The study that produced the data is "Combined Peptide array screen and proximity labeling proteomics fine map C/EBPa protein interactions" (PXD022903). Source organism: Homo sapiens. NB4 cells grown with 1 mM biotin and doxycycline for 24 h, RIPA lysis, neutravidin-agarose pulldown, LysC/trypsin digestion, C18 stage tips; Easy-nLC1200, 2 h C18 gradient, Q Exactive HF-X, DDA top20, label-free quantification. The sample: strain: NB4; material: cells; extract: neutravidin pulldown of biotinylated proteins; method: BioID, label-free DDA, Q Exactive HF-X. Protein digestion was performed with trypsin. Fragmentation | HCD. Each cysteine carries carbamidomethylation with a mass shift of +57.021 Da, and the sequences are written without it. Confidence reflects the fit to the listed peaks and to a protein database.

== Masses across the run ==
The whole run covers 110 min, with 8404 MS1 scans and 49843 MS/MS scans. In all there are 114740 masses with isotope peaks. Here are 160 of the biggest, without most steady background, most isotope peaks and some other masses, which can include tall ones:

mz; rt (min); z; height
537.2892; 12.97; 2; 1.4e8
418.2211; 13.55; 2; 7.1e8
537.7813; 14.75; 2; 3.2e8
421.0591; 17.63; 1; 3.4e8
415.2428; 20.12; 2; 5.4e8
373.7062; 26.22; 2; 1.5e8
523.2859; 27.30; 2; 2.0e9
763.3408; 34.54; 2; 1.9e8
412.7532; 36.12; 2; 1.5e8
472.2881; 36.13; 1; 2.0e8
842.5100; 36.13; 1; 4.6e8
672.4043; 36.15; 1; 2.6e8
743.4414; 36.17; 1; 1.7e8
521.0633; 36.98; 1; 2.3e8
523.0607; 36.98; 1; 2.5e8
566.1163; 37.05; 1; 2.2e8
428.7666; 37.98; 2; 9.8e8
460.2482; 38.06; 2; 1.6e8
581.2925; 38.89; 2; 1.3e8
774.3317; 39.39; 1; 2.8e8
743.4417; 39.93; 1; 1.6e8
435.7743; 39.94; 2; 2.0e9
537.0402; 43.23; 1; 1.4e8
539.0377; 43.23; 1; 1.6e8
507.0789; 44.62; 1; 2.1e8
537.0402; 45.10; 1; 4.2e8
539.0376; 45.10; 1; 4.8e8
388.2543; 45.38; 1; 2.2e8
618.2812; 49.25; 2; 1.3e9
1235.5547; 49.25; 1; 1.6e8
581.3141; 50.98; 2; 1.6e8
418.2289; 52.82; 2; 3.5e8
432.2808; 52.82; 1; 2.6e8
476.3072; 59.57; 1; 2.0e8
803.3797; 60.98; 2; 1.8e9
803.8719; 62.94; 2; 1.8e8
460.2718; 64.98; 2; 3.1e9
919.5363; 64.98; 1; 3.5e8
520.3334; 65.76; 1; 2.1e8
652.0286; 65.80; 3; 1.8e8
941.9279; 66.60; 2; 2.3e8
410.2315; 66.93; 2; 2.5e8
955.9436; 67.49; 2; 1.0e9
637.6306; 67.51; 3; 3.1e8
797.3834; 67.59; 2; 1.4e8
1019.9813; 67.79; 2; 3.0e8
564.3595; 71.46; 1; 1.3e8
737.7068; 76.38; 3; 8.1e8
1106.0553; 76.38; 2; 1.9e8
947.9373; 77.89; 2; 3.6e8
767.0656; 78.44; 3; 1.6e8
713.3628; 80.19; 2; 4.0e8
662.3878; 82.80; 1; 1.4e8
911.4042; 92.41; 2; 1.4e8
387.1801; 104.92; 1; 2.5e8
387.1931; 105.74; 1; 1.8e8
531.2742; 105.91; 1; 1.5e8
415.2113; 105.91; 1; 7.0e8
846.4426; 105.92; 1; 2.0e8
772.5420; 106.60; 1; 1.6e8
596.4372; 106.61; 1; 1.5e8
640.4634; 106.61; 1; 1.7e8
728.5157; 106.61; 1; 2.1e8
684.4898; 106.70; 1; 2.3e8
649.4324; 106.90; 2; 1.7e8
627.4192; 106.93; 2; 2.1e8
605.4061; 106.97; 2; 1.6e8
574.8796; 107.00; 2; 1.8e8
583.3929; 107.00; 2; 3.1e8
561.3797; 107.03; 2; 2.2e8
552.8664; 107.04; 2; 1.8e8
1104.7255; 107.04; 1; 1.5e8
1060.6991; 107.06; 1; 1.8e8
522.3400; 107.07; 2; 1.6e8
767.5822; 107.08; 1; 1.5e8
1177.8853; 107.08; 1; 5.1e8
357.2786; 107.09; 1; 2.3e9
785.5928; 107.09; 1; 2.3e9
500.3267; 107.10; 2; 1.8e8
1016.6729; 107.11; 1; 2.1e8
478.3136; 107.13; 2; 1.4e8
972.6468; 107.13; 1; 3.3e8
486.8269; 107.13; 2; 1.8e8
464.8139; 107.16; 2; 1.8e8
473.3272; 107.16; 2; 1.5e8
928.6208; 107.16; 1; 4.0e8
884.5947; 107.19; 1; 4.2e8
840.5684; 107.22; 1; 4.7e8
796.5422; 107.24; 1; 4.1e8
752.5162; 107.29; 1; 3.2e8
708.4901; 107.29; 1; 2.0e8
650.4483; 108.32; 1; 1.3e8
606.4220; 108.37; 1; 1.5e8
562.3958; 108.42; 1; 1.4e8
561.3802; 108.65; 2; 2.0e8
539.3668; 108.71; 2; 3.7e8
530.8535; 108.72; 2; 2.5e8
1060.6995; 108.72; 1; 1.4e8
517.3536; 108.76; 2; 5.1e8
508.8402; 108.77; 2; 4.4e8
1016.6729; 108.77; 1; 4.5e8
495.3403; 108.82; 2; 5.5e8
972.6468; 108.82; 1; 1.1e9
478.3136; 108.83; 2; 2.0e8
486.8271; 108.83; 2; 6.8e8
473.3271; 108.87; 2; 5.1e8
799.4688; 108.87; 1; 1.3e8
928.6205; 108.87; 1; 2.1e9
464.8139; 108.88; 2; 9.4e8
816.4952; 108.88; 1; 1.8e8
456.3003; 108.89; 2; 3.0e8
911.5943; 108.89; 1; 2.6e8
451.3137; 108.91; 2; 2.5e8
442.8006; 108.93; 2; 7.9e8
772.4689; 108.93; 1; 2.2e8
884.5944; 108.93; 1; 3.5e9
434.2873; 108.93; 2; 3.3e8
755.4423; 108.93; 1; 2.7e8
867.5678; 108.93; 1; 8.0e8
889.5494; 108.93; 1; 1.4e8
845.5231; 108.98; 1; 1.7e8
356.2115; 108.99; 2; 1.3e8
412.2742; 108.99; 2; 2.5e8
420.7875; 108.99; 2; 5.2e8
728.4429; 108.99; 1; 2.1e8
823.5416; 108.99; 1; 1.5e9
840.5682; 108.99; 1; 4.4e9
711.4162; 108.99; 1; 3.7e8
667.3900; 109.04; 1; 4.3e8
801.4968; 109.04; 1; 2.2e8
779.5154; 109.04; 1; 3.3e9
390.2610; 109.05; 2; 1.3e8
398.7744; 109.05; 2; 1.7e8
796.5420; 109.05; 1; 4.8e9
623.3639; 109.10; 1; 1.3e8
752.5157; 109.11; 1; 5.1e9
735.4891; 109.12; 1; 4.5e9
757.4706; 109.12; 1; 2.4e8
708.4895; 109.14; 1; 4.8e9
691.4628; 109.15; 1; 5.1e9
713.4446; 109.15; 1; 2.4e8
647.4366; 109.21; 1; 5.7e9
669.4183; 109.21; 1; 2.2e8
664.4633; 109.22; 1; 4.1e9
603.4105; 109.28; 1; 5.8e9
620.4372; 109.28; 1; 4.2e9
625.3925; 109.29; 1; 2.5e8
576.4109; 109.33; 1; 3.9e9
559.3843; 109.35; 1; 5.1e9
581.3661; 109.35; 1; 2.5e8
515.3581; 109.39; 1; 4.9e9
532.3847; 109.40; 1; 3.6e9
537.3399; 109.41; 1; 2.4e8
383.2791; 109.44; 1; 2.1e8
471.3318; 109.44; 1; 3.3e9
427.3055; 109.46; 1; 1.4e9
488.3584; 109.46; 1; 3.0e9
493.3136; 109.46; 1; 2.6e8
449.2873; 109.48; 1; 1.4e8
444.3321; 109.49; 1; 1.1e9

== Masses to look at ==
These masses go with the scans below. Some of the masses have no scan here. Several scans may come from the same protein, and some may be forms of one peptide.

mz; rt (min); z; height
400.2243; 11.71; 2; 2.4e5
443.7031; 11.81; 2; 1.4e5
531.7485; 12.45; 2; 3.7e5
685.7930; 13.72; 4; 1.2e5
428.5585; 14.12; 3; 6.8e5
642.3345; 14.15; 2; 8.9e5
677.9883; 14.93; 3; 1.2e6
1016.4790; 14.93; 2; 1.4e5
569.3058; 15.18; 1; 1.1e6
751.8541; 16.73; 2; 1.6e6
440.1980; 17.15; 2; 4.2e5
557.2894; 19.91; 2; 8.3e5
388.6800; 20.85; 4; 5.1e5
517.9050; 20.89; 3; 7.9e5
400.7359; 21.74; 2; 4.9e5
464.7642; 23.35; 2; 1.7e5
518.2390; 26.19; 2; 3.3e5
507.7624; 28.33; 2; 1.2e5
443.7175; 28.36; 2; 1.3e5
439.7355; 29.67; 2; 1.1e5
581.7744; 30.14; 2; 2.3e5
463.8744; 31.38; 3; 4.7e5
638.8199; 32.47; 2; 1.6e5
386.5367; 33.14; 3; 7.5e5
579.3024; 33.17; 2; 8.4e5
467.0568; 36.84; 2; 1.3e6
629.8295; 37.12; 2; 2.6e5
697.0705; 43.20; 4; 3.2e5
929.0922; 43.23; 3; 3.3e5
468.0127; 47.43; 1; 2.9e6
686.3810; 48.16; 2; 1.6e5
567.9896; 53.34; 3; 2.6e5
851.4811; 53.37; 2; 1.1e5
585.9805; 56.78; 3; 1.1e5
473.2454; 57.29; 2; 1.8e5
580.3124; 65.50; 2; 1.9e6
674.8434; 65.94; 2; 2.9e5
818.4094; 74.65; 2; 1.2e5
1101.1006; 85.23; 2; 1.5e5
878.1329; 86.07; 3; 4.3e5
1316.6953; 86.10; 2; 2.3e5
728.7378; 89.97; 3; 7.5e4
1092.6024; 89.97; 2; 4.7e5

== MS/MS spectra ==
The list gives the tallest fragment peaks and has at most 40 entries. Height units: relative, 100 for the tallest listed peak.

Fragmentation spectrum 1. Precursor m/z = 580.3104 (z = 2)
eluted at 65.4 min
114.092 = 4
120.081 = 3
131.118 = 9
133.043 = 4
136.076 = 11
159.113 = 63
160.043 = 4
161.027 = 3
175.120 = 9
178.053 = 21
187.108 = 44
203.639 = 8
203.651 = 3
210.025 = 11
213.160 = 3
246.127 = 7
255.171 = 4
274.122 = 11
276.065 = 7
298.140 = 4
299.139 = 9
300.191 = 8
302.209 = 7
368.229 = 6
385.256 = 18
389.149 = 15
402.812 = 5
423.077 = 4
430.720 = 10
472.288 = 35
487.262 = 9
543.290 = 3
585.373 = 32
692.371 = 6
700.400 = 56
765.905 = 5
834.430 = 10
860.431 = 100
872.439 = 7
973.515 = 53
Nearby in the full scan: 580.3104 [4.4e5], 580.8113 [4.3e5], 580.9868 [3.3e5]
Peaks accounted for:
175.12,y1+
385.26,y3+
472.29,y4+
585.37,y5+
700.40,y6+
860.43,y7+
430.72,y7++
973.52,y8+
487.26,y8++
187.11,b2+
300.19,b3+
368.23,y3-NH3+
159.11,a2+
213.16,int. VI
246.13,int. IC-CO
274.12,int. IC
276.07,int. CD
389.15,int. ICD
133.04,imm. C(cam)
Match: SVICDISPLR [0.99]
Source protein: Transcription factor 20 (TCF20, Q9UGU0)

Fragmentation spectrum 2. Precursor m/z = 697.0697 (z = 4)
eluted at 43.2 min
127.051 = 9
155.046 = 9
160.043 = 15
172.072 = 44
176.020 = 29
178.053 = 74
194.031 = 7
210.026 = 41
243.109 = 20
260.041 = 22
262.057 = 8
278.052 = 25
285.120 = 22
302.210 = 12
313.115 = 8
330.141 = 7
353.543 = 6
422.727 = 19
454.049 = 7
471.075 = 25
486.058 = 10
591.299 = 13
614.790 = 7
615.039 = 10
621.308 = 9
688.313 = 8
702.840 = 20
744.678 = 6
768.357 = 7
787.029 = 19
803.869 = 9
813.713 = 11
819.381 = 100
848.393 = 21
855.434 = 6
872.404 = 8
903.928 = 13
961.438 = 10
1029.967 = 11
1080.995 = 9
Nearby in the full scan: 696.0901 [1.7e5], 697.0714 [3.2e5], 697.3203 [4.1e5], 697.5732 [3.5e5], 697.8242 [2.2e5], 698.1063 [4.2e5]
Peaks accounted for:
422.73,y7++
621.31,y11++
702.84,y12++
803.87,y14++
903.93,y16++
961.44,y17++
1029.97,y18++
787.03,y22+++
819.38,y23+++
848.39,y24+++
172.07,b2+
243.11,b3+
330.14,b4+
155.05,b2-NH3+
313.12,b4-NH3+
Match: GNASPGAATHDSLSDYGPQDSRPTPMR [0.90]
Source protein: Transcription factor 20 (TCF20, Q9UGU0)

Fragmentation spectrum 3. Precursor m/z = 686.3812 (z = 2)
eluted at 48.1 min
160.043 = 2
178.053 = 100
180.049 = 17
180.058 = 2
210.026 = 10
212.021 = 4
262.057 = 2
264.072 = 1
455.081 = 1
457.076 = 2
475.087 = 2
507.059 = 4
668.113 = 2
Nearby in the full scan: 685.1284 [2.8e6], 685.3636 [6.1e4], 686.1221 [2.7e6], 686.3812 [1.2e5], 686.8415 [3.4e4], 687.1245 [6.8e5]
Peaks accounted for: none made
Match: KQDLAKDTDPLK [0.35]
Source protein: Cyclin-G-associated kinase (GAK, O14976), if the peptide is right

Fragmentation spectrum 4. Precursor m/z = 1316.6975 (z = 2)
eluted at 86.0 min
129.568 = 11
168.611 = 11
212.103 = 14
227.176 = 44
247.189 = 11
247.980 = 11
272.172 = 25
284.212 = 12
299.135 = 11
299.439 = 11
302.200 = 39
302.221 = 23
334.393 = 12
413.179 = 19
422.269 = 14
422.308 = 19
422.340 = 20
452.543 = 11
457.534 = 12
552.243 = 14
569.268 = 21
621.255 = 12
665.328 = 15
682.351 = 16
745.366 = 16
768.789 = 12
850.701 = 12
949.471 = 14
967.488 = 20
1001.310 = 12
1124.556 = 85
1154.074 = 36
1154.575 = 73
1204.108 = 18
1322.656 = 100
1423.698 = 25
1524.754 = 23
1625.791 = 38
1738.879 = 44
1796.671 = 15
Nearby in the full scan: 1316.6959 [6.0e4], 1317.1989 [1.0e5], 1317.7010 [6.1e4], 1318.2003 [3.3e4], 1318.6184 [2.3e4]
Peaks accounted for:
272.17,y2+
745.37,y5+
1124.56,y9+
1322.66,y11+
1423.70,y12+
1524.75,y13+
1625.79,y14+
1738.88,y15+
1154.07,y21++
227.18,b2+
212.10,int. PN
299.14,int. PNS
413.18,int. PNSN
569.27,int. PNSNGV
1154.58,y21++ isotope
Match: LIVPNSNGVITTTPTPPGQYFYPR [0.90]
Source protein: Transcription factor JunB (JUNB, P17275)

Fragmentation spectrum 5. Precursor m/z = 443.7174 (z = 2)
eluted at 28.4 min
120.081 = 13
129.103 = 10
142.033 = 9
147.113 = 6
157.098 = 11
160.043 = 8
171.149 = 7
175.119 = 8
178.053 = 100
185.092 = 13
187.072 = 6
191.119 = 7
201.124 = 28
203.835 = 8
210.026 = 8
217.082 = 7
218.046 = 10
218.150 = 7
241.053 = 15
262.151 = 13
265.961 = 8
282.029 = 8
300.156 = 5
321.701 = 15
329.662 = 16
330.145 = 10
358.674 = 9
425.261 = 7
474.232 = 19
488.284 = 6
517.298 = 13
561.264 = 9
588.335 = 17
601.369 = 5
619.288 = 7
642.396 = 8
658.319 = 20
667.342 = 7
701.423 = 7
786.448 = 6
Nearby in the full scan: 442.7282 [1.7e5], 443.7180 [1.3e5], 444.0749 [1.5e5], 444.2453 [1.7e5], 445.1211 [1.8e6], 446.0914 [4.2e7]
Peaks accounted for:
175.12,y1+
262.15,y2+
474.23,y4+
561.26,y5+
658.32,y6+
329.66,y6++
201.12,a2+
Match: DLPSPDSR [0.99]
Source protein: Transcription factor 20 (TCF20, Q9UGU0)

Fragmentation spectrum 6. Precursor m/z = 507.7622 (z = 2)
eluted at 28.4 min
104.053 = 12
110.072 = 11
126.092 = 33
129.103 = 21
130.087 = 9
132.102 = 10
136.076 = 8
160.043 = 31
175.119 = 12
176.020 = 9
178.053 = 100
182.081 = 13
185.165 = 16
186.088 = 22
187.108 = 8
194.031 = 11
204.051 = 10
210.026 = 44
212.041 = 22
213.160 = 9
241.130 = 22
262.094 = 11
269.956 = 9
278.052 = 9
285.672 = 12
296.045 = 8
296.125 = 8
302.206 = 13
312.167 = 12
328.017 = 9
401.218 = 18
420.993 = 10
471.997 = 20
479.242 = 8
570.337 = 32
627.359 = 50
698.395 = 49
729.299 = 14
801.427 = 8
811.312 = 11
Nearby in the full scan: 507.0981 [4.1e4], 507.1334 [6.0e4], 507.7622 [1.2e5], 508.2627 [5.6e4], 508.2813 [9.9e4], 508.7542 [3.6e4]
Peaks accounted for:
175.12,y1+
570.34,y6+
285.67,y6++
627.36,y7+
698.40,y8+
186.09,b3+
104.05,imm. M
Match: GAGMAGPGGLAR [0.99]
Source protein: ETS domain-containing protein Elk-1 (ELK1, P19419)

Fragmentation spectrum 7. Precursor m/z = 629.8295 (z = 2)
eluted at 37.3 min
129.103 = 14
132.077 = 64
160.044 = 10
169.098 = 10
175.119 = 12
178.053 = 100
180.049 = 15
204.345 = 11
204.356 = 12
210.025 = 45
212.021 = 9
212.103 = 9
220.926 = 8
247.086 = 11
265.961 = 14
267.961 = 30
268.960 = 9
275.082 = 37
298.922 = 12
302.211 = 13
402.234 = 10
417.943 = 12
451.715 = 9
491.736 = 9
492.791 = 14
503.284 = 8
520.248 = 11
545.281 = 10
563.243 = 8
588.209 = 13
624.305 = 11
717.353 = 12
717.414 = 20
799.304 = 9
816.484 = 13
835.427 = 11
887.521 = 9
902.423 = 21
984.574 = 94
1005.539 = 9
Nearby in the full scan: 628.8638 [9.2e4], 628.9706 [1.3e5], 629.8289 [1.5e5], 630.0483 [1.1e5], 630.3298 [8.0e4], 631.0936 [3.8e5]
Peaks accounted for:
402.23,y4+
503.28,y5+
717.41,y7+
816.48,y8+
887.52,y9+
984.57,y10+
492.79,y10++
275.08,b2+
129.10,y1-H2O+
247.09,a2+
Match: NCPAVTLTSPAK [0.99]
Source protein: Transcription factor 20 (TCF20, Q9UGU0)

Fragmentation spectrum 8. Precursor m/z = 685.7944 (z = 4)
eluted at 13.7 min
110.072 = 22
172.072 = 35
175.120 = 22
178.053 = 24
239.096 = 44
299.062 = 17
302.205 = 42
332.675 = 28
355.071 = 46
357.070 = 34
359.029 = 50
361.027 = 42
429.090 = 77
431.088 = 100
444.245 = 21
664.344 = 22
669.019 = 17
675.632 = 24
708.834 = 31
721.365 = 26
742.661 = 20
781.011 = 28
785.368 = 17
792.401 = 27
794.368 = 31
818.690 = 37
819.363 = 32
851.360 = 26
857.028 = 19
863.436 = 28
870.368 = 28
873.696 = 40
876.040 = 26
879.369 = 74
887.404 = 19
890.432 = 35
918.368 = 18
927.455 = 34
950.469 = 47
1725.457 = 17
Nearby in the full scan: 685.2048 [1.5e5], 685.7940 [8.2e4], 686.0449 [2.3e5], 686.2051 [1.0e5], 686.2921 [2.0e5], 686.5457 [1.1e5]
Peaks accounted for:
175.12,y1+
664.34,y6+
332.68,y6++
721.37,y7+
792.40,y8+
863.44,y9+
950.47,y10+
708.83,y15++
794.37,y17++
887.40,y19++
675.63,y21+++
742.66,y23+++
818.69,y25+++
857.03,y26+++
876.04,y27+++
172.07,b2+
785.37,y17-H2O++
110.07,imm. H
Match: NGDNNSNHNGEGNGQSGHSAAGPGFTSR [0.99]
Source protein: Transcription factor 20 (TCF20, Q9UGU0)

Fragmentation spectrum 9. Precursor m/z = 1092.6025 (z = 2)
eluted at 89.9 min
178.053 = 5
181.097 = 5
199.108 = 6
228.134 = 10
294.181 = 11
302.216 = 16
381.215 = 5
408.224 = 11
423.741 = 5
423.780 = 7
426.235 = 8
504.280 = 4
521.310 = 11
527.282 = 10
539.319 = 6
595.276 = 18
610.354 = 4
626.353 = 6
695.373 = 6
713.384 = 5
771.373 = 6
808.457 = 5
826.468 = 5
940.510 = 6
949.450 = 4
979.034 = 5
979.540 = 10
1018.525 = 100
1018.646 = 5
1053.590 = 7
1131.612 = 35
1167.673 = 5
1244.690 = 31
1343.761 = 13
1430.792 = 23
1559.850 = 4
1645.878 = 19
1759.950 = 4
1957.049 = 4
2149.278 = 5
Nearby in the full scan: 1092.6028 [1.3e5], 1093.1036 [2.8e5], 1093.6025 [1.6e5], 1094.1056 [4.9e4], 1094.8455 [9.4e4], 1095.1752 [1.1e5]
Peaks accounted for:
595.28,y5+
1018.53,y10+
1131.61,y11+
1244.69,y12+
1343.76,y13+
1430.79,y14+
1645.88,y16+
979.03,y19++
228.13,b2+
426.24,b4+
539.32,b5+
626.35,b6+
940.51,b9+
1053.59,b10+
408.22,b4-H2O+
521.31,b5-H2O+
181.10,int. PT-H2O
199.11,int. PT
527.28,int. PTLSQ
979.54,y19++ isotope
Match: LNPTLSQSVILPGGLVSMETK [0.99]
Source protein: Transcription factor 20 (TCF20, Q9UGU0)

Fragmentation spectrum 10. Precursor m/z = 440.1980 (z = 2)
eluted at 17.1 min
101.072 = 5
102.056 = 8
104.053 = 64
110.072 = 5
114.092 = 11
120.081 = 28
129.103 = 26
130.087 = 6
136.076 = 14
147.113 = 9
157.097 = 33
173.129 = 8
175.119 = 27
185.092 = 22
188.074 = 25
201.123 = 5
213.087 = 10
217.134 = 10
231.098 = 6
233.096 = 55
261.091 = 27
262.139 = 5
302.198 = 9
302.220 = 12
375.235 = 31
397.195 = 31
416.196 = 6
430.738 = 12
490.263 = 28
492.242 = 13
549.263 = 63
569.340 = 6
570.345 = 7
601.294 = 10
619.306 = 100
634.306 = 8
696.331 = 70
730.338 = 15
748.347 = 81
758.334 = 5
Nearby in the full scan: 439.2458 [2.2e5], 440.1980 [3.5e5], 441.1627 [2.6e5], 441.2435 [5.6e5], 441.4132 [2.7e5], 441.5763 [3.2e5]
Peaks accounted for:
175.12,y1+
375.24,y3+
490.26,y4+
619.31,y5+
748.35,y6+
261.09,b2+
601.29,y5-H2O+
730.34,y6-H2O+
233.10,a2+
173.13,int. SI-CO
201.12,int. SI
102.06,imm. E
104.05,imm. M
Match: MEEDSIR [0.98]
Source protein: Transcription factor ETV6 (ETV6, P41212)

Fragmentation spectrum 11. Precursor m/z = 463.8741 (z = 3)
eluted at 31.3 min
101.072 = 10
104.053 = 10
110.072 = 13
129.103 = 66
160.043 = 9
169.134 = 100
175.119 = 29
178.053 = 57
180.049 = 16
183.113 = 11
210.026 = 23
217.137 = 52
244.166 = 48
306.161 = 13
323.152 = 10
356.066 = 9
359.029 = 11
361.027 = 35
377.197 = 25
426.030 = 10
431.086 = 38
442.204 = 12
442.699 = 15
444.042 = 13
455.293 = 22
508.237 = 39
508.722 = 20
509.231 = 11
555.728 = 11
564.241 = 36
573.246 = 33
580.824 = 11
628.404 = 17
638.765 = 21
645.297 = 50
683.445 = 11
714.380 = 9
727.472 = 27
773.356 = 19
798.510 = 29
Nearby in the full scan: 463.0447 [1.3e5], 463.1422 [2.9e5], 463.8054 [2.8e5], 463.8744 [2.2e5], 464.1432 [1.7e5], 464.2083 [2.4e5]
Peaks accounted for:
175.12,y1+
306.16,y2+
377.20,y3+
508.24,y4+
645.30,y5+
323.15,y5++
773.36,y6+
508.72,y8++
573.25,y9++
638.77,y10++
442.70,y7-NH3++
564.24,y9-H2O++
217.14,a2+
101.07,imm. Q
104.05,imm. M
110.07,imm. H
Match: LMEDQQHMAMR [0.99]
Source protein: MHC class II regulatory factor RFX1 (RFX1, P22670)
Further peaks fit a co-eluting peptide: KAVAISLPK, 2+, precursor 463.81. Ions: y2+ 244.17, y6+ 628.40, b7+ 683.45, y7+ 727.47, y8+ 798.51

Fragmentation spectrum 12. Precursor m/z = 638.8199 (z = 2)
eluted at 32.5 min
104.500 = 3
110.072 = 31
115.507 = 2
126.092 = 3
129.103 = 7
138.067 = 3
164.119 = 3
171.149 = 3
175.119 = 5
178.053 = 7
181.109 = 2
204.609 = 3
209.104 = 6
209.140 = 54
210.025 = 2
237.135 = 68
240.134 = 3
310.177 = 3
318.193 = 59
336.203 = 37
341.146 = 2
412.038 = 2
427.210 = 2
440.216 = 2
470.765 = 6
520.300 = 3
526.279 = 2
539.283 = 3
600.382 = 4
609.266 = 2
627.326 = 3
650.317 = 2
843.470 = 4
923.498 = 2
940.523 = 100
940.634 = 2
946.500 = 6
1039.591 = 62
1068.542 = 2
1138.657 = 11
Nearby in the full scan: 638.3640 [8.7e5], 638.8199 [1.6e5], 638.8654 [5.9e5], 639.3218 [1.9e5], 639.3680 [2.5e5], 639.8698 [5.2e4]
Peaks accounted for:
310.18,y2+
650.32,y5+
1068.54,y9+
209.10,b2+
427.21,b4+
526.28,b5+
627.33,b6+
539.28,b10-H2O++
181.11,a2+
110.07,imm. H
Match: HAAFVTPDQKY [0.70]
Source protein: Myb-related protein B (MYBL2, P10244), if the peptide is right

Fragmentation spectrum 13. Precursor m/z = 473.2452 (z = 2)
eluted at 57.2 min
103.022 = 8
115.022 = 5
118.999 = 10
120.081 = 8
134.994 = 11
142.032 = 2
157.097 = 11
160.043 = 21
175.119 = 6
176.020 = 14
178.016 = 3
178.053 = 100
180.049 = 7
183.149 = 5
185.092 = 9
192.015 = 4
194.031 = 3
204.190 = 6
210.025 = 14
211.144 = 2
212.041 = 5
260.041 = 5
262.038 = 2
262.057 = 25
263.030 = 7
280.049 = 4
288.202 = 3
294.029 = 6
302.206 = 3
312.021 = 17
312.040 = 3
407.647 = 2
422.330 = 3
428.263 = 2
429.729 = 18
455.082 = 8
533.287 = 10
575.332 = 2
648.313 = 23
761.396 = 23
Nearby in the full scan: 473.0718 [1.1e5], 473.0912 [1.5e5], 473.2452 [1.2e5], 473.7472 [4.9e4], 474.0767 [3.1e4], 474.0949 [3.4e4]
Peaks accounted for:
175.12,y1+
288.20,y2+
533.29,y4+
648.31,y5+
761.40,y6+
429.73,y7++
185.09,b2+
157.10,a2+
Match: SPLDNMIR [0.99]
Source protein: Transcription factor ETV6 (ETV6, P41212)

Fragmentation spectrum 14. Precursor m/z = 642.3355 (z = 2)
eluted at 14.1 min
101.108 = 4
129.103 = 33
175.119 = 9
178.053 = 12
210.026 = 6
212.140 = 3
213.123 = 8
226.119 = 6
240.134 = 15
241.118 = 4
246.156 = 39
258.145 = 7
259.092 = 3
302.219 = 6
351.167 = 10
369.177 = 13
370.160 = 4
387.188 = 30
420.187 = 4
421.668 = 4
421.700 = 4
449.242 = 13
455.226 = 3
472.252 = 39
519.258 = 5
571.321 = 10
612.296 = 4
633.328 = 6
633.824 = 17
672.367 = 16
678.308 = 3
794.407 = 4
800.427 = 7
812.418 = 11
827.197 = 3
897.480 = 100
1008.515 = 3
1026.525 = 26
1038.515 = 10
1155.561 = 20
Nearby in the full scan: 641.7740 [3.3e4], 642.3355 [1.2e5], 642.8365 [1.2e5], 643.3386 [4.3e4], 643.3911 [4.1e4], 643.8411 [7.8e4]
Peaks accounted for:
175.12,y1+
246.16,y2+
472.25,y4+
571.32,y5+
672.37,y6+
800.43,y7+
897.48,y8+
449.24,y8++
1026.53,y9+
1155.56,y10+
258.15,b2+
387.19,b3+
612.30,b5+
812.42,b7+
1038.52,b9+
455.23,y4-NH3+
1008.52,y9-H2O+
240.13,b2-H2O+
241.12,b2-NH3+
369.18,b3-H2O+
370.16,b3-NH3+
794.41,b7-H2O+
101.11,a1+
633.33,p-H2O++
633.82,p-NH3++
226.12,int. PQ
259.09,int. EE
Match: KEEPQTVPEAR [0.99]
Source protein: Transcription factor JunB (JUNB, P17275)

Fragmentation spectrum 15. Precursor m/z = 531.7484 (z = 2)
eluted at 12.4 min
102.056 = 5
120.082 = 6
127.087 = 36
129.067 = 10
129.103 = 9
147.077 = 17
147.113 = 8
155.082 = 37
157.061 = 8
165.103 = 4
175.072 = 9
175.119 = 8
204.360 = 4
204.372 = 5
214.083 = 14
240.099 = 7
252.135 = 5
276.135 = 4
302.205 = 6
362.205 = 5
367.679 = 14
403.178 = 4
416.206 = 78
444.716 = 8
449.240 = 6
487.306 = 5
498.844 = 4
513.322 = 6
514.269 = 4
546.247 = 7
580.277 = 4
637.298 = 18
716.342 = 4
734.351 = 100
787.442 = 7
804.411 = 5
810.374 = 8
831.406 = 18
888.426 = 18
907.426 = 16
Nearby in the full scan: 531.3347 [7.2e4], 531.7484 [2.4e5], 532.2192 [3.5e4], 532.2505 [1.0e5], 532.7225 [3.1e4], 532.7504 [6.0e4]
Peaks accounted for:
147.11,y1+
362.21,y3+
449.24,y4+
580.28,y5+
637.30,y6+
734.35,y7+
367.68,y7++
831.41,y8+
416.21,y8++
888.43,y9+
444.72,y9++
175.07,b2+
129.10,y1-H2O+
716.34,y7-H2O+
157.06,b2-H2O+
214.08,b3-H2O+
147.08,a2+
127.09,int. GP-CO
155.08,int. GP
252.14,int. GPP
Match: SSGPPGMSSQK [0.99]
Source protein: Transcription factor 20 (TCF20, Q9UGU0)

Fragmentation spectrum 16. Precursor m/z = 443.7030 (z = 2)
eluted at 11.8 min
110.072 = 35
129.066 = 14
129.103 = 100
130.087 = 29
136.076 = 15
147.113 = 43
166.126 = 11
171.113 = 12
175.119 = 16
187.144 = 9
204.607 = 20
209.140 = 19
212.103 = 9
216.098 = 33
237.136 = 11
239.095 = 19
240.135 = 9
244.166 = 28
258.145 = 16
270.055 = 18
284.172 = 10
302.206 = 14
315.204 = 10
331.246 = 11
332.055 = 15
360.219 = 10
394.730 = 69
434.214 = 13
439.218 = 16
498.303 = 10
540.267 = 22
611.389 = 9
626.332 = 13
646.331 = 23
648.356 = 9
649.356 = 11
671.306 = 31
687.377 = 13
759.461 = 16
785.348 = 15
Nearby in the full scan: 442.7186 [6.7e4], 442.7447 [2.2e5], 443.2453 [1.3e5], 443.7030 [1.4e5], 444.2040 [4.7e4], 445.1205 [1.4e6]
Peaks accounted for:
147.11,y1+
439.22,y3+
540.27,y4+
671.31,y5+
785.35,y6+
216.10,b2+
129.10,y1-H2O+
130.09,y1-NH3+
258.15,y2-H2O+
136.08,imm. Y
Match: TNMTYEK [0.99]
Source protein: Transcription factor ETV6 (ETV6, P41212)

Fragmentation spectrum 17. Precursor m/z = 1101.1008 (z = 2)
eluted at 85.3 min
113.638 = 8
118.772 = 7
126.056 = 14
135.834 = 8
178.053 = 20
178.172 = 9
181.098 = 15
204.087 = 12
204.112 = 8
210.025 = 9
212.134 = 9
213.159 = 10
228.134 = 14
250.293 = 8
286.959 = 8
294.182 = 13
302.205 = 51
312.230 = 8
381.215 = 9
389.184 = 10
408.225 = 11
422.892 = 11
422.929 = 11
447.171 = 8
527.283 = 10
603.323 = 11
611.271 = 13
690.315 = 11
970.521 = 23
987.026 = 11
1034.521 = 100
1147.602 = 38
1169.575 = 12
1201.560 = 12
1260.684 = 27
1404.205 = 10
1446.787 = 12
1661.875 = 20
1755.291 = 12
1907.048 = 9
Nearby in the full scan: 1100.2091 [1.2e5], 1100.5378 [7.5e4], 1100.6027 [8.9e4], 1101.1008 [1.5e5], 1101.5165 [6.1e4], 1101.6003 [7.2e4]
Peaks accounted for:
611.27,y5+
1034.52,y10+
1147.60,y11+
1260.68,y12+
1446.79,y14+
1661.88,y16+
987.03,y19++
228.13,b2+
970.52,y10-CH4SO+
408.23,b4-H2O+
527.28,int. PTLSQ
Match: LNPTLSQSVILPGGLVSM[Oxidation]ETK selected as M+1 [0.90]
Source protein: Transcription factor 20 (TCF20, Q9UGU0)

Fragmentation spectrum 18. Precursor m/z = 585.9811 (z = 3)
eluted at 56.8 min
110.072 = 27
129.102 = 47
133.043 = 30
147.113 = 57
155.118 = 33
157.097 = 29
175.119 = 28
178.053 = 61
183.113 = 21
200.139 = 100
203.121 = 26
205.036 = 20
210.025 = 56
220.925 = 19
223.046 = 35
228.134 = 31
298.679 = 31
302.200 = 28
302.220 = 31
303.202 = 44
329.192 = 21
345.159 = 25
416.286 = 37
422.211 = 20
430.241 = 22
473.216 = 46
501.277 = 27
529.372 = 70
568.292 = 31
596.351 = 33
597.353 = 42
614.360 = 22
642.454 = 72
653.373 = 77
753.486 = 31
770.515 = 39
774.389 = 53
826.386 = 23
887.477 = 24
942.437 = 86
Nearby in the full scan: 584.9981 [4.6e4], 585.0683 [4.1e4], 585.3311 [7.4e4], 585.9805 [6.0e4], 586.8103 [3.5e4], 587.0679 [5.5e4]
Peaks accounted for:
147.11,y1+
303.20,y3+
416.29,y4+
529.37,y5+
642.45,y6+
770.52,y7+
568.29,b5+
826.39,b8+
129.10,y1-H2O+
753.49,y7-NH3+
203.12,a2+
110.07,imm. H
133.04,imm. C(cam)
Match: VMTHVSNGCQLLLGVK [0.99]
Source protein: Transcription factor JunB (JUNB, P17275)
Further peaks fit a co-eluting peptide: GVEICIATPGR, 2+, precursor 586.81. Ions: b2+ 157.10, y1+ 175.12, y3+ 329.19, y4+ 430.24, y5+ 501.28, y6+ 614.36, y7+ 774.39, y8+ 887.48

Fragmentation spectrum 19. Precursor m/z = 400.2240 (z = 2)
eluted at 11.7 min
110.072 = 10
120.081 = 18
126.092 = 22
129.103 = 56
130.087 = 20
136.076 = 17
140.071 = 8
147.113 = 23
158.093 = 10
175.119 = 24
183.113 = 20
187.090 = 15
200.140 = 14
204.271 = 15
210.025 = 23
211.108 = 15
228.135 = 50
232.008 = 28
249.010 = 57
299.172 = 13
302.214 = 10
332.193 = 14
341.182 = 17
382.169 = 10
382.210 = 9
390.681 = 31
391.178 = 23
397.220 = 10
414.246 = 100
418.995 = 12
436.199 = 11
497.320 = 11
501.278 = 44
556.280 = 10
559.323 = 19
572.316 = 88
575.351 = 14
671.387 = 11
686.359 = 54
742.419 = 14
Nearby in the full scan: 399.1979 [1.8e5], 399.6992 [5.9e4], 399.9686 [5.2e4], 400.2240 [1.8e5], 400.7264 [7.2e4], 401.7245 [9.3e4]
Peaks accounted for:
175.12,y1+
414.25,y4+
501.28,y5+
572.32,y6+
686.36,y7+
228.14,b2+
299.17,b3+
158.09,y1-NH3+
397.22,y4-NH3+
211.11,b2-NH3+
200.14,a2+
Match: LNASPAAR [0.99]
Source protein: Transcription factor 20 (TCF20, Q9UGU0)

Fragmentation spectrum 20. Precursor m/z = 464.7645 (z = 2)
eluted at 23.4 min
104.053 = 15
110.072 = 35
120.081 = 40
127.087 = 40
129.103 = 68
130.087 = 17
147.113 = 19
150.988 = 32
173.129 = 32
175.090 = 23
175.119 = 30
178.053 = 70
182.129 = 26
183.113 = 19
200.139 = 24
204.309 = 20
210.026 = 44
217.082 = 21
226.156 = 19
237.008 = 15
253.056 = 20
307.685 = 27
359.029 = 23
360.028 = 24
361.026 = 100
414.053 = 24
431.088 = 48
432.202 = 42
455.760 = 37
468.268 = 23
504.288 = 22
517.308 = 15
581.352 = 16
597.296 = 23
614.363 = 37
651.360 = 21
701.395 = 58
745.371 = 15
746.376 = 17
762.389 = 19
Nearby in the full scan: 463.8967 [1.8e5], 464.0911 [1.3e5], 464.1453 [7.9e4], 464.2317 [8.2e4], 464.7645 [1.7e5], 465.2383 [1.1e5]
Peaks accounted for:
175.12,y1+
517.31,y5+
614.36,y6+
307.69,y6++
701.40,y7+
200.14,a2+
455.76,p-H2O++
Match: QVSPAASLR [0.99]
Source protein: Protein TASOR 2 (TASOR2, Q5VWN6)

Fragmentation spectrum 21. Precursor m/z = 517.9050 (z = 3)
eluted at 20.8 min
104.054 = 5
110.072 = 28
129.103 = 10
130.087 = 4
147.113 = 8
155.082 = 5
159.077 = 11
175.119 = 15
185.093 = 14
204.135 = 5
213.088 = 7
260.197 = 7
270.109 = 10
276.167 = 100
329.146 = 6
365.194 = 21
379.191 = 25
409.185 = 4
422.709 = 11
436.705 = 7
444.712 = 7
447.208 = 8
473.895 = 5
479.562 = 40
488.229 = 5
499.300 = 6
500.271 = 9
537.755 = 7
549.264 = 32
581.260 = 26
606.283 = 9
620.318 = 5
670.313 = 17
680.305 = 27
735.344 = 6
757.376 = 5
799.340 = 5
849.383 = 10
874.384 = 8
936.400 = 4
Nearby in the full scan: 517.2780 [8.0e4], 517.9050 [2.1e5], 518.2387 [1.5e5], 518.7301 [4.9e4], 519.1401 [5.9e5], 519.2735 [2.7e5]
Peaks accounted for:
175.12,y1+
276.17,y2+
549.26,y5+
680.31,y6+
409.19,y7++
874.38,y8+
537.76,y10++
606.28,y11++
670.31,y13++
447.21,y13+++
479.56,y14+++
213.09,b2+
270.11,b3+
735.34,b8+
436.71,b9++
581.26,b12++
185.09,a2+
155.08,int. PG
159.08,int. SA
104.05,imm. M
110.07,imm. H
Match: DPGAHSLGHMSADTR [0.99]
Source protein: Transcription factor 20 (TCF20, Q9UGU0)

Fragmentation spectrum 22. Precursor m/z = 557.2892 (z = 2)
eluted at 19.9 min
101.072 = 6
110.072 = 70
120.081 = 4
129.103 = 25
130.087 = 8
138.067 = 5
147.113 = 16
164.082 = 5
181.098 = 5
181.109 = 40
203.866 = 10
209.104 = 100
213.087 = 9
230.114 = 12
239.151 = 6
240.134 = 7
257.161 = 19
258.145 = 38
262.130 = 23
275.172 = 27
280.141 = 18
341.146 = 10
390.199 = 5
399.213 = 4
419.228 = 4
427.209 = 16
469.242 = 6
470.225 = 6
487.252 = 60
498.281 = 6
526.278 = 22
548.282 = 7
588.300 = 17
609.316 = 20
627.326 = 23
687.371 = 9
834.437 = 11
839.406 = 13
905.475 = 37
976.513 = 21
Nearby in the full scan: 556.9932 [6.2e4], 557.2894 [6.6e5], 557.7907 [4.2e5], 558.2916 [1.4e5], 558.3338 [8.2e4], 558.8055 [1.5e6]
Peaks accounted for:
147.11,y1+
275.17,y2+
390.20,y3+
487.25,y4+
588.30,y5+
687.37,y6+
834.44,y7+
905.48,y8+
976.51,y9+
209.10,b2+
280.14,b3+
427.21,b4+
526.28,b5+
627.33,b6+
839.41,b8+
129.10,y1-H2O+
130.09,y1-NH3+
257.16,y2-H2O+
258.15,y2-NH3+
469.24,y4-H2O+
470.23,y4-NH3+
262.13,b3-H2O+
609.32,b6-H2O+
181.11,a2+
399.21,a4+
498.28,a5+
548.28,p-H2O++
213.09,int. PD
341.15,int. PDQ
419.23,int. AFVT
101.07,imm. Q
110.07,imm. H
120.08,imm. F
Match: HAAFVTPDQK [0.99]
Source protein: Myb-related protein B (MYBL2, P10244)

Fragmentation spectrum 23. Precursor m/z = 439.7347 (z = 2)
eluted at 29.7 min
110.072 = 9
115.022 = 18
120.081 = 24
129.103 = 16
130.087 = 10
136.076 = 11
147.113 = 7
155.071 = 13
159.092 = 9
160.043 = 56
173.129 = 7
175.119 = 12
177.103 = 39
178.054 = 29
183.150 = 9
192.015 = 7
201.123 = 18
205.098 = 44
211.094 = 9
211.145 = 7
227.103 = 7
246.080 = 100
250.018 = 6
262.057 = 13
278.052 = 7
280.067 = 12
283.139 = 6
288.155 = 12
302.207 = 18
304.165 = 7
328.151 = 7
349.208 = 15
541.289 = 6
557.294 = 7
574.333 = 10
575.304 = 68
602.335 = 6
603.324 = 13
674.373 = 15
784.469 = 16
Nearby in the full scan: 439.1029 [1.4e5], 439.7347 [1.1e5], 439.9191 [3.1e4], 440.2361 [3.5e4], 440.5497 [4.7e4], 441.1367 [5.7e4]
Peaks accounted for:
147.11,y1+
349.21,y3+
575.30,y5+
288.16,y5++
674.37,y6+
205.10,b2+
304.17,b3+
129.10,y1-H2O+
130.09,y1-NH3+
557.29,y5-H2O+
177.10,a2+
328.15,int. PET
120.08,imm. F
Match: GFVPETTK [0.95]
Source protein: ETS domain-containing protein Elk-1 (ELK1, P19419)

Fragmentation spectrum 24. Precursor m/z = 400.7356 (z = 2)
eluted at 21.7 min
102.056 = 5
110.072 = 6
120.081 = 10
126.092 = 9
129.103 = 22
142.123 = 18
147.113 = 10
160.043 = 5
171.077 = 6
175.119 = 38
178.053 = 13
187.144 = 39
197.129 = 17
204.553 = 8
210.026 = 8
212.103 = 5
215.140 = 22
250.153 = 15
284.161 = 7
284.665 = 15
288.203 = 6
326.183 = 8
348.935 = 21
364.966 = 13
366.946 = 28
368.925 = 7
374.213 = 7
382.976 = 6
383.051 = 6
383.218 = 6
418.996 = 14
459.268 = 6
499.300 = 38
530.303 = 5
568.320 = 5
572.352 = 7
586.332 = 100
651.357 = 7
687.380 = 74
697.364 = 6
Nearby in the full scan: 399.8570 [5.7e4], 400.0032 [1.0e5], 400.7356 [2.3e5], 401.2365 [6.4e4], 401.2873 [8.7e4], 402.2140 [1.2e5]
Peaks accounted for:
175.12,y1+
288.20,y2+
499.30,y4+
250.15,y4++
586.33,y5+
687.38,y6+
215.14,b2+
568.32,y5-H2O+
284.67,y5-H2O++
197.13,b2-H2O+
284.16,b3-H2O+
187.14,a2+
212.10,int. PN
Match: ITSPNIR [0.95]
Source protein: Transcription factor 20 (TCF20, Q9UGU0)

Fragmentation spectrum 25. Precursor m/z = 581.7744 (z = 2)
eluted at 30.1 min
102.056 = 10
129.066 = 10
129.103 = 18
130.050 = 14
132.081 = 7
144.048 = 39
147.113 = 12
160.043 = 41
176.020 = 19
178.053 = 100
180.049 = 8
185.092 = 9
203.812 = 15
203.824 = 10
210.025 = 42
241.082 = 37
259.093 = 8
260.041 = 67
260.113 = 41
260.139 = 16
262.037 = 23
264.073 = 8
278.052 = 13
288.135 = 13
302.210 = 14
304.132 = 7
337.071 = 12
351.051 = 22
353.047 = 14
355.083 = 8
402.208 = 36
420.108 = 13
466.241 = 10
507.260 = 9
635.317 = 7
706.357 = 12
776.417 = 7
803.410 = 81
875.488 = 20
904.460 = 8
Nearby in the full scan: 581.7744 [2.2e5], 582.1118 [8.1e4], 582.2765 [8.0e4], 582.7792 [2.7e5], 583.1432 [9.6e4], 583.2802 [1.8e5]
Peaks accounted for:
147.11,y1+
507.26,y4+
635.32,y5+
706.36,y6+
803.41,y7+
402.21,y7++
904.46,y8+
130.05,b1+
259.09,b2+
129.10,y1-H2O+
241.08,b2-H2O+
102.06,a1+
Match: [Acetyl]-SETPAQCSIK [0.99]
Source protein: Transcription factor ETV6 (ETV6, P41212)

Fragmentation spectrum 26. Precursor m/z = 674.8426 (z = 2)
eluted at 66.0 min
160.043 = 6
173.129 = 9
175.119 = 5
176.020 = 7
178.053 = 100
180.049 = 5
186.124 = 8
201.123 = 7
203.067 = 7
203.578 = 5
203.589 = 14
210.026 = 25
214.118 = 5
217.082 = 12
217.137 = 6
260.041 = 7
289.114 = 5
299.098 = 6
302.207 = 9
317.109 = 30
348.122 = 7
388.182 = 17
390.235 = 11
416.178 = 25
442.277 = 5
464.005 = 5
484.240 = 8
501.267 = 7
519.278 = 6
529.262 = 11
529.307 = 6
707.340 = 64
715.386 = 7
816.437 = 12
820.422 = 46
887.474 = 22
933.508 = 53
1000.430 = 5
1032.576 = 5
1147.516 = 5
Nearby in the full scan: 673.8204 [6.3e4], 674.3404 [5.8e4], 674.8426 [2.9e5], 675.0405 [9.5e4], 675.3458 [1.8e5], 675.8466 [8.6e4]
Peaks accounted for:
390.24,y4+
519.28,y5+
707.34,y7+
820.42,y8+
933.51,y9+
1032.58,y10+
203.07,b2+
317.11,b3+
416.18,b4+
529.26,b5+
501.27,y5-H2O+
299.10,b3-H2O+
289.11,a3+
388.18,a4+
186.12,int. NV-CO
214.12,int. NV
Match: SDNVLLGMEGSVK [0.99]
Source protein: Serine/threonine-protein kinase PAK 2 (PAK2, Q13177)

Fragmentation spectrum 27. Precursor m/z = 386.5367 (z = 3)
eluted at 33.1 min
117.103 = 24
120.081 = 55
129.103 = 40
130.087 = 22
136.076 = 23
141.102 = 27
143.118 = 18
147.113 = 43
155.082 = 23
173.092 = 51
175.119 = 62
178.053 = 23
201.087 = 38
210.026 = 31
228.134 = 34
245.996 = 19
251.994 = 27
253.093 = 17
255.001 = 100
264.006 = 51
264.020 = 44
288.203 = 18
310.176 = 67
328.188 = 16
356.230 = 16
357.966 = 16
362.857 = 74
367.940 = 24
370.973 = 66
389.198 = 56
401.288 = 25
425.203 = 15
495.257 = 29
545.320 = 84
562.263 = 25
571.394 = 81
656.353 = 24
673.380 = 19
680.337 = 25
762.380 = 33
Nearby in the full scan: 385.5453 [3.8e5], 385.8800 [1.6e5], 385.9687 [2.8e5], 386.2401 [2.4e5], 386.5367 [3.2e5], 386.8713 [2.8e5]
Peaks accounted for:
147.11,y1+
310.18,y2+
425.20,y3+
562.26,y4+
762.38,y6+
495.26,y9++
362.86,y10+++
129.10,y1-H2O+
130.09,y1-NH3+
141.10,a2+
136.08,imm. Y
Match: APGGLSLHDYK [0.99]
Source protein: Transcription factor JunB (JUNB, P17275)

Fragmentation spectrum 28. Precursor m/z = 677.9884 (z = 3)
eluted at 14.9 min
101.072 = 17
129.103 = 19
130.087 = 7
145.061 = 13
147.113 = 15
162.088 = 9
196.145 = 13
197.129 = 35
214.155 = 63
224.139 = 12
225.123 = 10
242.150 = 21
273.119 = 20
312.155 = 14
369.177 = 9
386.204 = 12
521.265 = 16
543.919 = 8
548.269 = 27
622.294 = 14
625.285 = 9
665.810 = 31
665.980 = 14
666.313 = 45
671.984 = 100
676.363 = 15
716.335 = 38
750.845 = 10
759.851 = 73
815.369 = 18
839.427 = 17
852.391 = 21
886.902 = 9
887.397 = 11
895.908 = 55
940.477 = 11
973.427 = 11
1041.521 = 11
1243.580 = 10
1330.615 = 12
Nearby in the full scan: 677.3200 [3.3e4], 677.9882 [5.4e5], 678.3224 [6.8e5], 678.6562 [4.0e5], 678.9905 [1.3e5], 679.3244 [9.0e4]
Peaks accounted for:
147.11,y1+
548.27,y6+
676.36,y7+
839.43,y8+
940.48,y9+
1041.52,y10+
521.27,y10++
1243.58,y12+
622.29,y12++
1330.62,y13+
665.81,y13++
716.34,y14++
759.85,y15++
852.39,y17++
895.91,y18++
242.15,b2+
386.20,b4+
129.10,y1-H2O+
130.09,y1-NH3+
750.85,y15-H2O++
815.37,y16-NH3++
886.90,y18-H2O++
887.40,y18-NH3++
224.14,b2-H2O+
225.12,b2-NH3+
312.16,b3-NH3+
369.18,b4-NH3+
973.43,b10-H2O+
101.07,a1+
214.16,a2+
671.98,p-H2O+++
145.06,int. SG
273.12,int. SGQ
666.31,y13++ isotope
Match: QLSGQSTSSDTTYKGGASEK [0.99]
Source protein: Transcription factor 20 (TCF20, Q9UGU0)

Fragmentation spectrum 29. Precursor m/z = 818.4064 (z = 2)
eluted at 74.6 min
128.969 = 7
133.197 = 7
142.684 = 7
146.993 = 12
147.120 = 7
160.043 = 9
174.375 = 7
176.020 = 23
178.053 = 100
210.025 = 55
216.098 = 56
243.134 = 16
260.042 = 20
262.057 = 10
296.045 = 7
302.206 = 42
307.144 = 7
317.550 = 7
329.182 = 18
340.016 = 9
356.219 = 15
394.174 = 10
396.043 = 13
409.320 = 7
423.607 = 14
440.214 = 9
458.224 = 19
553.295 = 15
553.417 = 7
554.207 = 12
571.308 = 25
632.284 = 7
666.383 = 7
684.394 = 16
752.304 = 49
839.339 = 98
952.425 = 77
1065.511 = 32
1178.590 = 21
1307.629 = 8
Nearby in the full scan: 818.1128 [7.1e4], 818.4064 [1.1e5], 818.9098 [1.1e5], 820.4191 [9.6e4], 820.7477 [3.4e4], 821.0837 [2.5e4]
Peaks accounted for:
307.14,y2+
394.17,y3+
554.21,y4+
752.30,y6+
839.34,y7+
952.43,y8+
1065.51,y9+
1178.59,y10+
1307.63,y11+
216.10,b2+
329.18,b3+
458.22,b4+
571.31,b5+
684.39,b6+
440.21,b4-H2O+
553.30,b5-H2O+
666.38,b6-H2O+
243.13,int. LE
356.22,int. LEL
Match: SQLELLISPTCSCK [0.99]
Source protein: Sister chromatid cohesion protein PDS5 homolog A (PDS5A, Q29RF7)

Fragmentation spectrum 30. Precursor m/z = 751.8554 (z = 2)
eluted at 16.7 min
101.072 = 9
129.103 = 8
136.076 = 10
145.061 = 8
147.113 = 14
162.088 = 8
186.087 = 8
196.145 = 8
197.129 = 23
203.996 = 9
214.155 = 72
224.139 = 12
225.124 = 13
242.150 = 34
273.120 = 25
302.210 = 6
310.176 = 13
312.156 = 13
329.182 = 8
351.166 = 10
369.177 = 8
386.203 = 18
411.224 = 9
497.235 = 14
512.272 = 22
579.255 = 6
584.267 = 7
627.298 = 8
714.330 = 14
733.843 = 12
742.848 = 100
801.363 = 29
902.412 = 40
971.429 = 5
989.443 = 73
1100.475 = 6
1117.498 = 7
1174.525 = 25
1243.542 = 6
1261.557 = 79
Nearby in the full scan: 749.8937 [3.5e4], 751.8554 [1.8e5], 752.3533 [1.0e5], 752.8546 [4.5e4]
Compared with scan 28, this peptide measures about 529.25 Da lighter. Shared peaks include scan 28's b2+, b4+ and y1+. Moved by the same mass: scan 28's y8+ to 310.18 (y2+ here), y9+ to 411.22 (y3+ here), y10+ to 512.27 (y4+ here), y12+ to 714.33 (y6+ here), y13+ to 801.36 (y7+ here).
Peaks accounted for:
147.11,y1+
310.18,y2+
411.22,y3+
512.27,y4+
627.30,y5+
714.33,y6+
801.36,y7+
902.41,y8+
989.44,y9+
1117.50,y10+
1174.53,y11+
1261.56,y12+
242.15,b2+
329.18,b3+
386.20,b4+
129.10,y1-H2O+
971.43,y9-H2O+
1100.48,y10-NH3+
579.26,y11-NH3++
1243.54,y12-H2O+
224.14,b2-H2O+
225.12,b2-NH3+
312.16,b3-NH3+
369.18,b4-NH3+
497.24,b5-NH3+
584.27,b6-NH3+
101.07,a1+
214.16,a2+
742.85,p-H2O++
145.06,int. SG
186.09,int. GQ
273.12,int. SGQ
136.08,imm. Y
Match: QLSGQSTSSDTTYK [0.99]
Source protein: Transcription factor 20 (TCF20, Q9UGU0)

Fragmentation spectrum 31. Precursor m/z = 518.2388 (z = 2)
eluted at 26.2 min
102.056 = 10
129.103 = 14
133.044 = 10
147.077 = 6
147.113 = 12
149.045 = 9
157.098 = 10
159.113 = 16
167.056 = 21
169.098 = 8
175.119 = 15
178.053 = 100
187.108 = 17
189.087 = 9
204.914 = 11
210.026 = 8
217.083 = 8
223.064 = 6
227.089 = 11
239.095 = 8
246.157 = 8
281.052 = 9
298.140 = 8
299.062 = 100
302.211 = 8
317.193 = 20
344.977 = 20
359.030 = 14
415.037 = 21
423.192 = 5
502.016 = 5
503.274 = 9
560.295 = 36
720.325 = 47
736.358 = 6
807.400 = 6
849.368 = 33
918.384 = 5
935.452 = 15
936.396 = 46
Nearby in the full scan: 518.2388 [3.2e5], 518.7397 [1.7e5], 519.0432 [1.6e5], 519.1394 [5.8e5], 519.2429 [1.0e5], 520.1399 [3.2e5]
Peaks accounted for:
175.12,y1+
246.16,y2+
317.19,y3+
503.27,y4+
560.30,y5+
720.33,y6+
849.37,y7+
936.40,y8+
187.11,b2+
918.38,y8-H2O+
169.10,b2-H2O+
298.14,b3-H2O+
159.11,a2+
102.06,imm. E
133.04,imm. C(cam)
Match: VSECGWAAR [0.99]
Source protein: Cyclin-G-associated kinase (GAK, O14976)

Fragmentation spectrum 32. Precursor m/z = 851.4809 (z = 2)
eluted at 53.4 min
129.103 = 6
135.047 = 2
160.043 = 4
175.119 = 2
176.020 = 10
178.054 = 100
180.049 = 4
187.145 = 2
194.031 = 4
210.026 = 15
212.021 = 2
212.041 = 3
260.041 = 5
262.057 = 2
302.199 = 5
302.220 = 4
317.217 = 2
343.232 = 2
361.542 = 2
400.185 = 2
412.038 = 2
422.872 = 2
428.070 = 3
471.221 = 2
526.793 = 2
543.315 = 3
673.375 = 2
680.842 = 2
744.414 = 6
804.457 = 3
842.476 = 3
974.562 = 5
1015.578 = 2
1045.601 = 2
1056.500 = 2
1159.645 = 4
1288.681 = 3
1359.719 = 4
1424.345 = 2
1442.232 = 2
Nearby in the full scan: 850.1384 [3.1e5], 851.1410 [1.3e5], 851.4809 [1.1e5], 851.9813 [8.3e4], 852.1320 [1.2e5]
Peaks accounted for:
175.12,y1+
804.46,y8+
974.56,y10+
1045.60,y11+
1159.65,y12+
1288.68,y13+
1359.72,y14+
744.41,y15++
343.23,b3+
543.32,b5+
187.15,a2+
842.48,p-H2O++
Match: TLKAENAGLSSTAGLLR [0.99]
Source protein: Transcription factor JunB (JUNB, P17275)

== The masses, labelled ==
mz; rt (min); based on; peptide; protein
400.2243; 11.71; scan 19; LNASPAAR; TCF20
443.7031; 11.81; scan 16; TNMTYEK; ETV6
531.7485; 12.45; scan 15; SSGPPGMSSQK; TCF20
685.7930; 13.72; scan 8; NGDNNSNHNGEGNGQSGHSAAGPGFTSR; TCF20
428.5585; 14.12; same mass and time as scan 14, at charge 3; KEEPQTVPEAR; JUNB
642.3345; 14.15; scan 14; KEEPQTVPEAR; JUNB
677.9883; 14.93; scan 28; QLSGQSTSSDTTYKGGASEK; TCF20
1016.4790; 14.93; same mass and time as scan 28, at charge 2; QLSGQSTSSDTTYKGGASEK; TCF20
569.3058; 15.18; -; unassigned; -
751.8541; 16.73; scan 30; QLSGQSTSSDTTYK; TCF20
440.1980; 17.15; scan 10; MEEDSIR; ETV6
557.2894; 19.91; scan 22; HAAFVTPDQK; MYBL2
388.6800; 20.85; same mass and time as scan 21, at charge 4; DPGAHSLGHMSADTR; TCF20
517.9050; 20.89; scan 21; DPGAHSLGHMSADTR; TCF20
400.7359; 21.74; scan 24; ITSPNIR; TCF20
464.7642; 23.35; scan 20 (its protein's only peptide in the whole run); QVSPAASLR; TASOR2 (rests on one peptide)
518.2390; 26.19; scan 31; VSECGWAAR; GAK
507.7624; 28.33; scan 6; GAGMAGPGGLAR; ELK1
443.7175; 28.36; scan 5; DLPSPDSR; TCF20
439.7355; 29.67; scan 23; GFVPETTK; ELK1
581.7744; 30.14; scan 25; [Acetyl]-SETPAQCSIK; ETV6
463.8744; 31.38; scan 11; LMEDQQHMAMR; RFX1
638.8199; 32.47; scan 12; HAAFVTPDQKY (uncertain); MYBL2, if the peptide is right
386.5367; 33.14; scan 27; APGGLSLHDYK; JUNB
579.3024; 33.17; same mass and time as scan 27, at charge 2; APGGLSLHDYK; JUNB
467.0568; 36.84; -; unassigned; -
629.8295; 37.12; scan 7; NCPAVTLTSPAK; TCF20
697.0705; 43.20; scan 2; GNASPGAATHDSLSDYGPQDSRPTPMR; TCF20
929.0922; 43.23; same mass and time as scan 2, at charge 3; GNASPGAATHDSLSDYGPQDSRPTPMR; TCF20
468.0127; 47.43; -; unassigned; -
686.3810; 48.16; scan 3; KQDLAKDTDPLK (only a guess); GAK, if the peptide is right
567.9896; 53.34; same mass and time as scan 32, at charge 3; TLKAENAGLSSTAGLLR; JUNB
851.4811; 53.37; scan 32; TLKAENAGLSSTAGLLR; JUNB
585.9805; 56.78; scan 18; VMTHVSNGCQLLLGVK; JUNB
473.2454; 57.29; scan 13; SPLDNMIR; ETV6
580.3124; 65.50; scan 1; SVICDISPLR; TCF20
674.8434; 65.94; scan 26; SDNVLLGMEGSVK; PAK2
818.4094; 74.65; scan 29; SQLELLISPTCSCK; PDS5A
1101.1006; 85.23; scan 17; LNPTLSQSVILPGGLVSM[Oxidation]ETK selected as M+1; TCF20
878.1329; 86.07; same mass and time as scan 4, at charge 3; LIVPNSNGVITTTPTPPGQYFYPR; JUNB
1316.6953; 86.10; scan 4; LIVPNSNGVITTTPTPPGQYFYPR; JUNB
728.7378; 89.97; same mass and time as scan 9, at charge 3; LNPTLSQSVILPGGLVSMETK; TCF20
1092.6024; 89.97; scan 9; LNPTLSQSVILPGGLVSMETK; TCF20

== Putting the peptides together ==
- Scans 1, 2, 5, 7, 8, 9, 15, 17, 19, 21, 24, 28 and 30: 12 peptides of Transcription factor 20 (TCF20, Q9UGU0). These scans cover residues 536-555, 571-578, 668-695, 865-874, 879-893, 900-920, 963-989, 1200-1210, 1319-1338 and 1359-1365 of its 1960 residues.
- Scans 4, 14, 18, 27 and 32: 5 peptides of Transcription factor JunB (JUNB, P17275). These scans cover residues 23-33, 90-113, 240-250, 302-318 and 328-343 of its 347 residues.
- Scans 6 and 23: 2 peptides of ETS domain-containing protein Elk-1 (ELK1, P19419). These scans cover residues 136-147 and 264-271 of its 428 residues.
- Scans 10, 13, 16 and 25: 4 peptides of Transcription factor ETV6 (ETV6, P41212). These scans cover residues 2-11, 43-49, 203-210 and 387-393 of its 452 residues.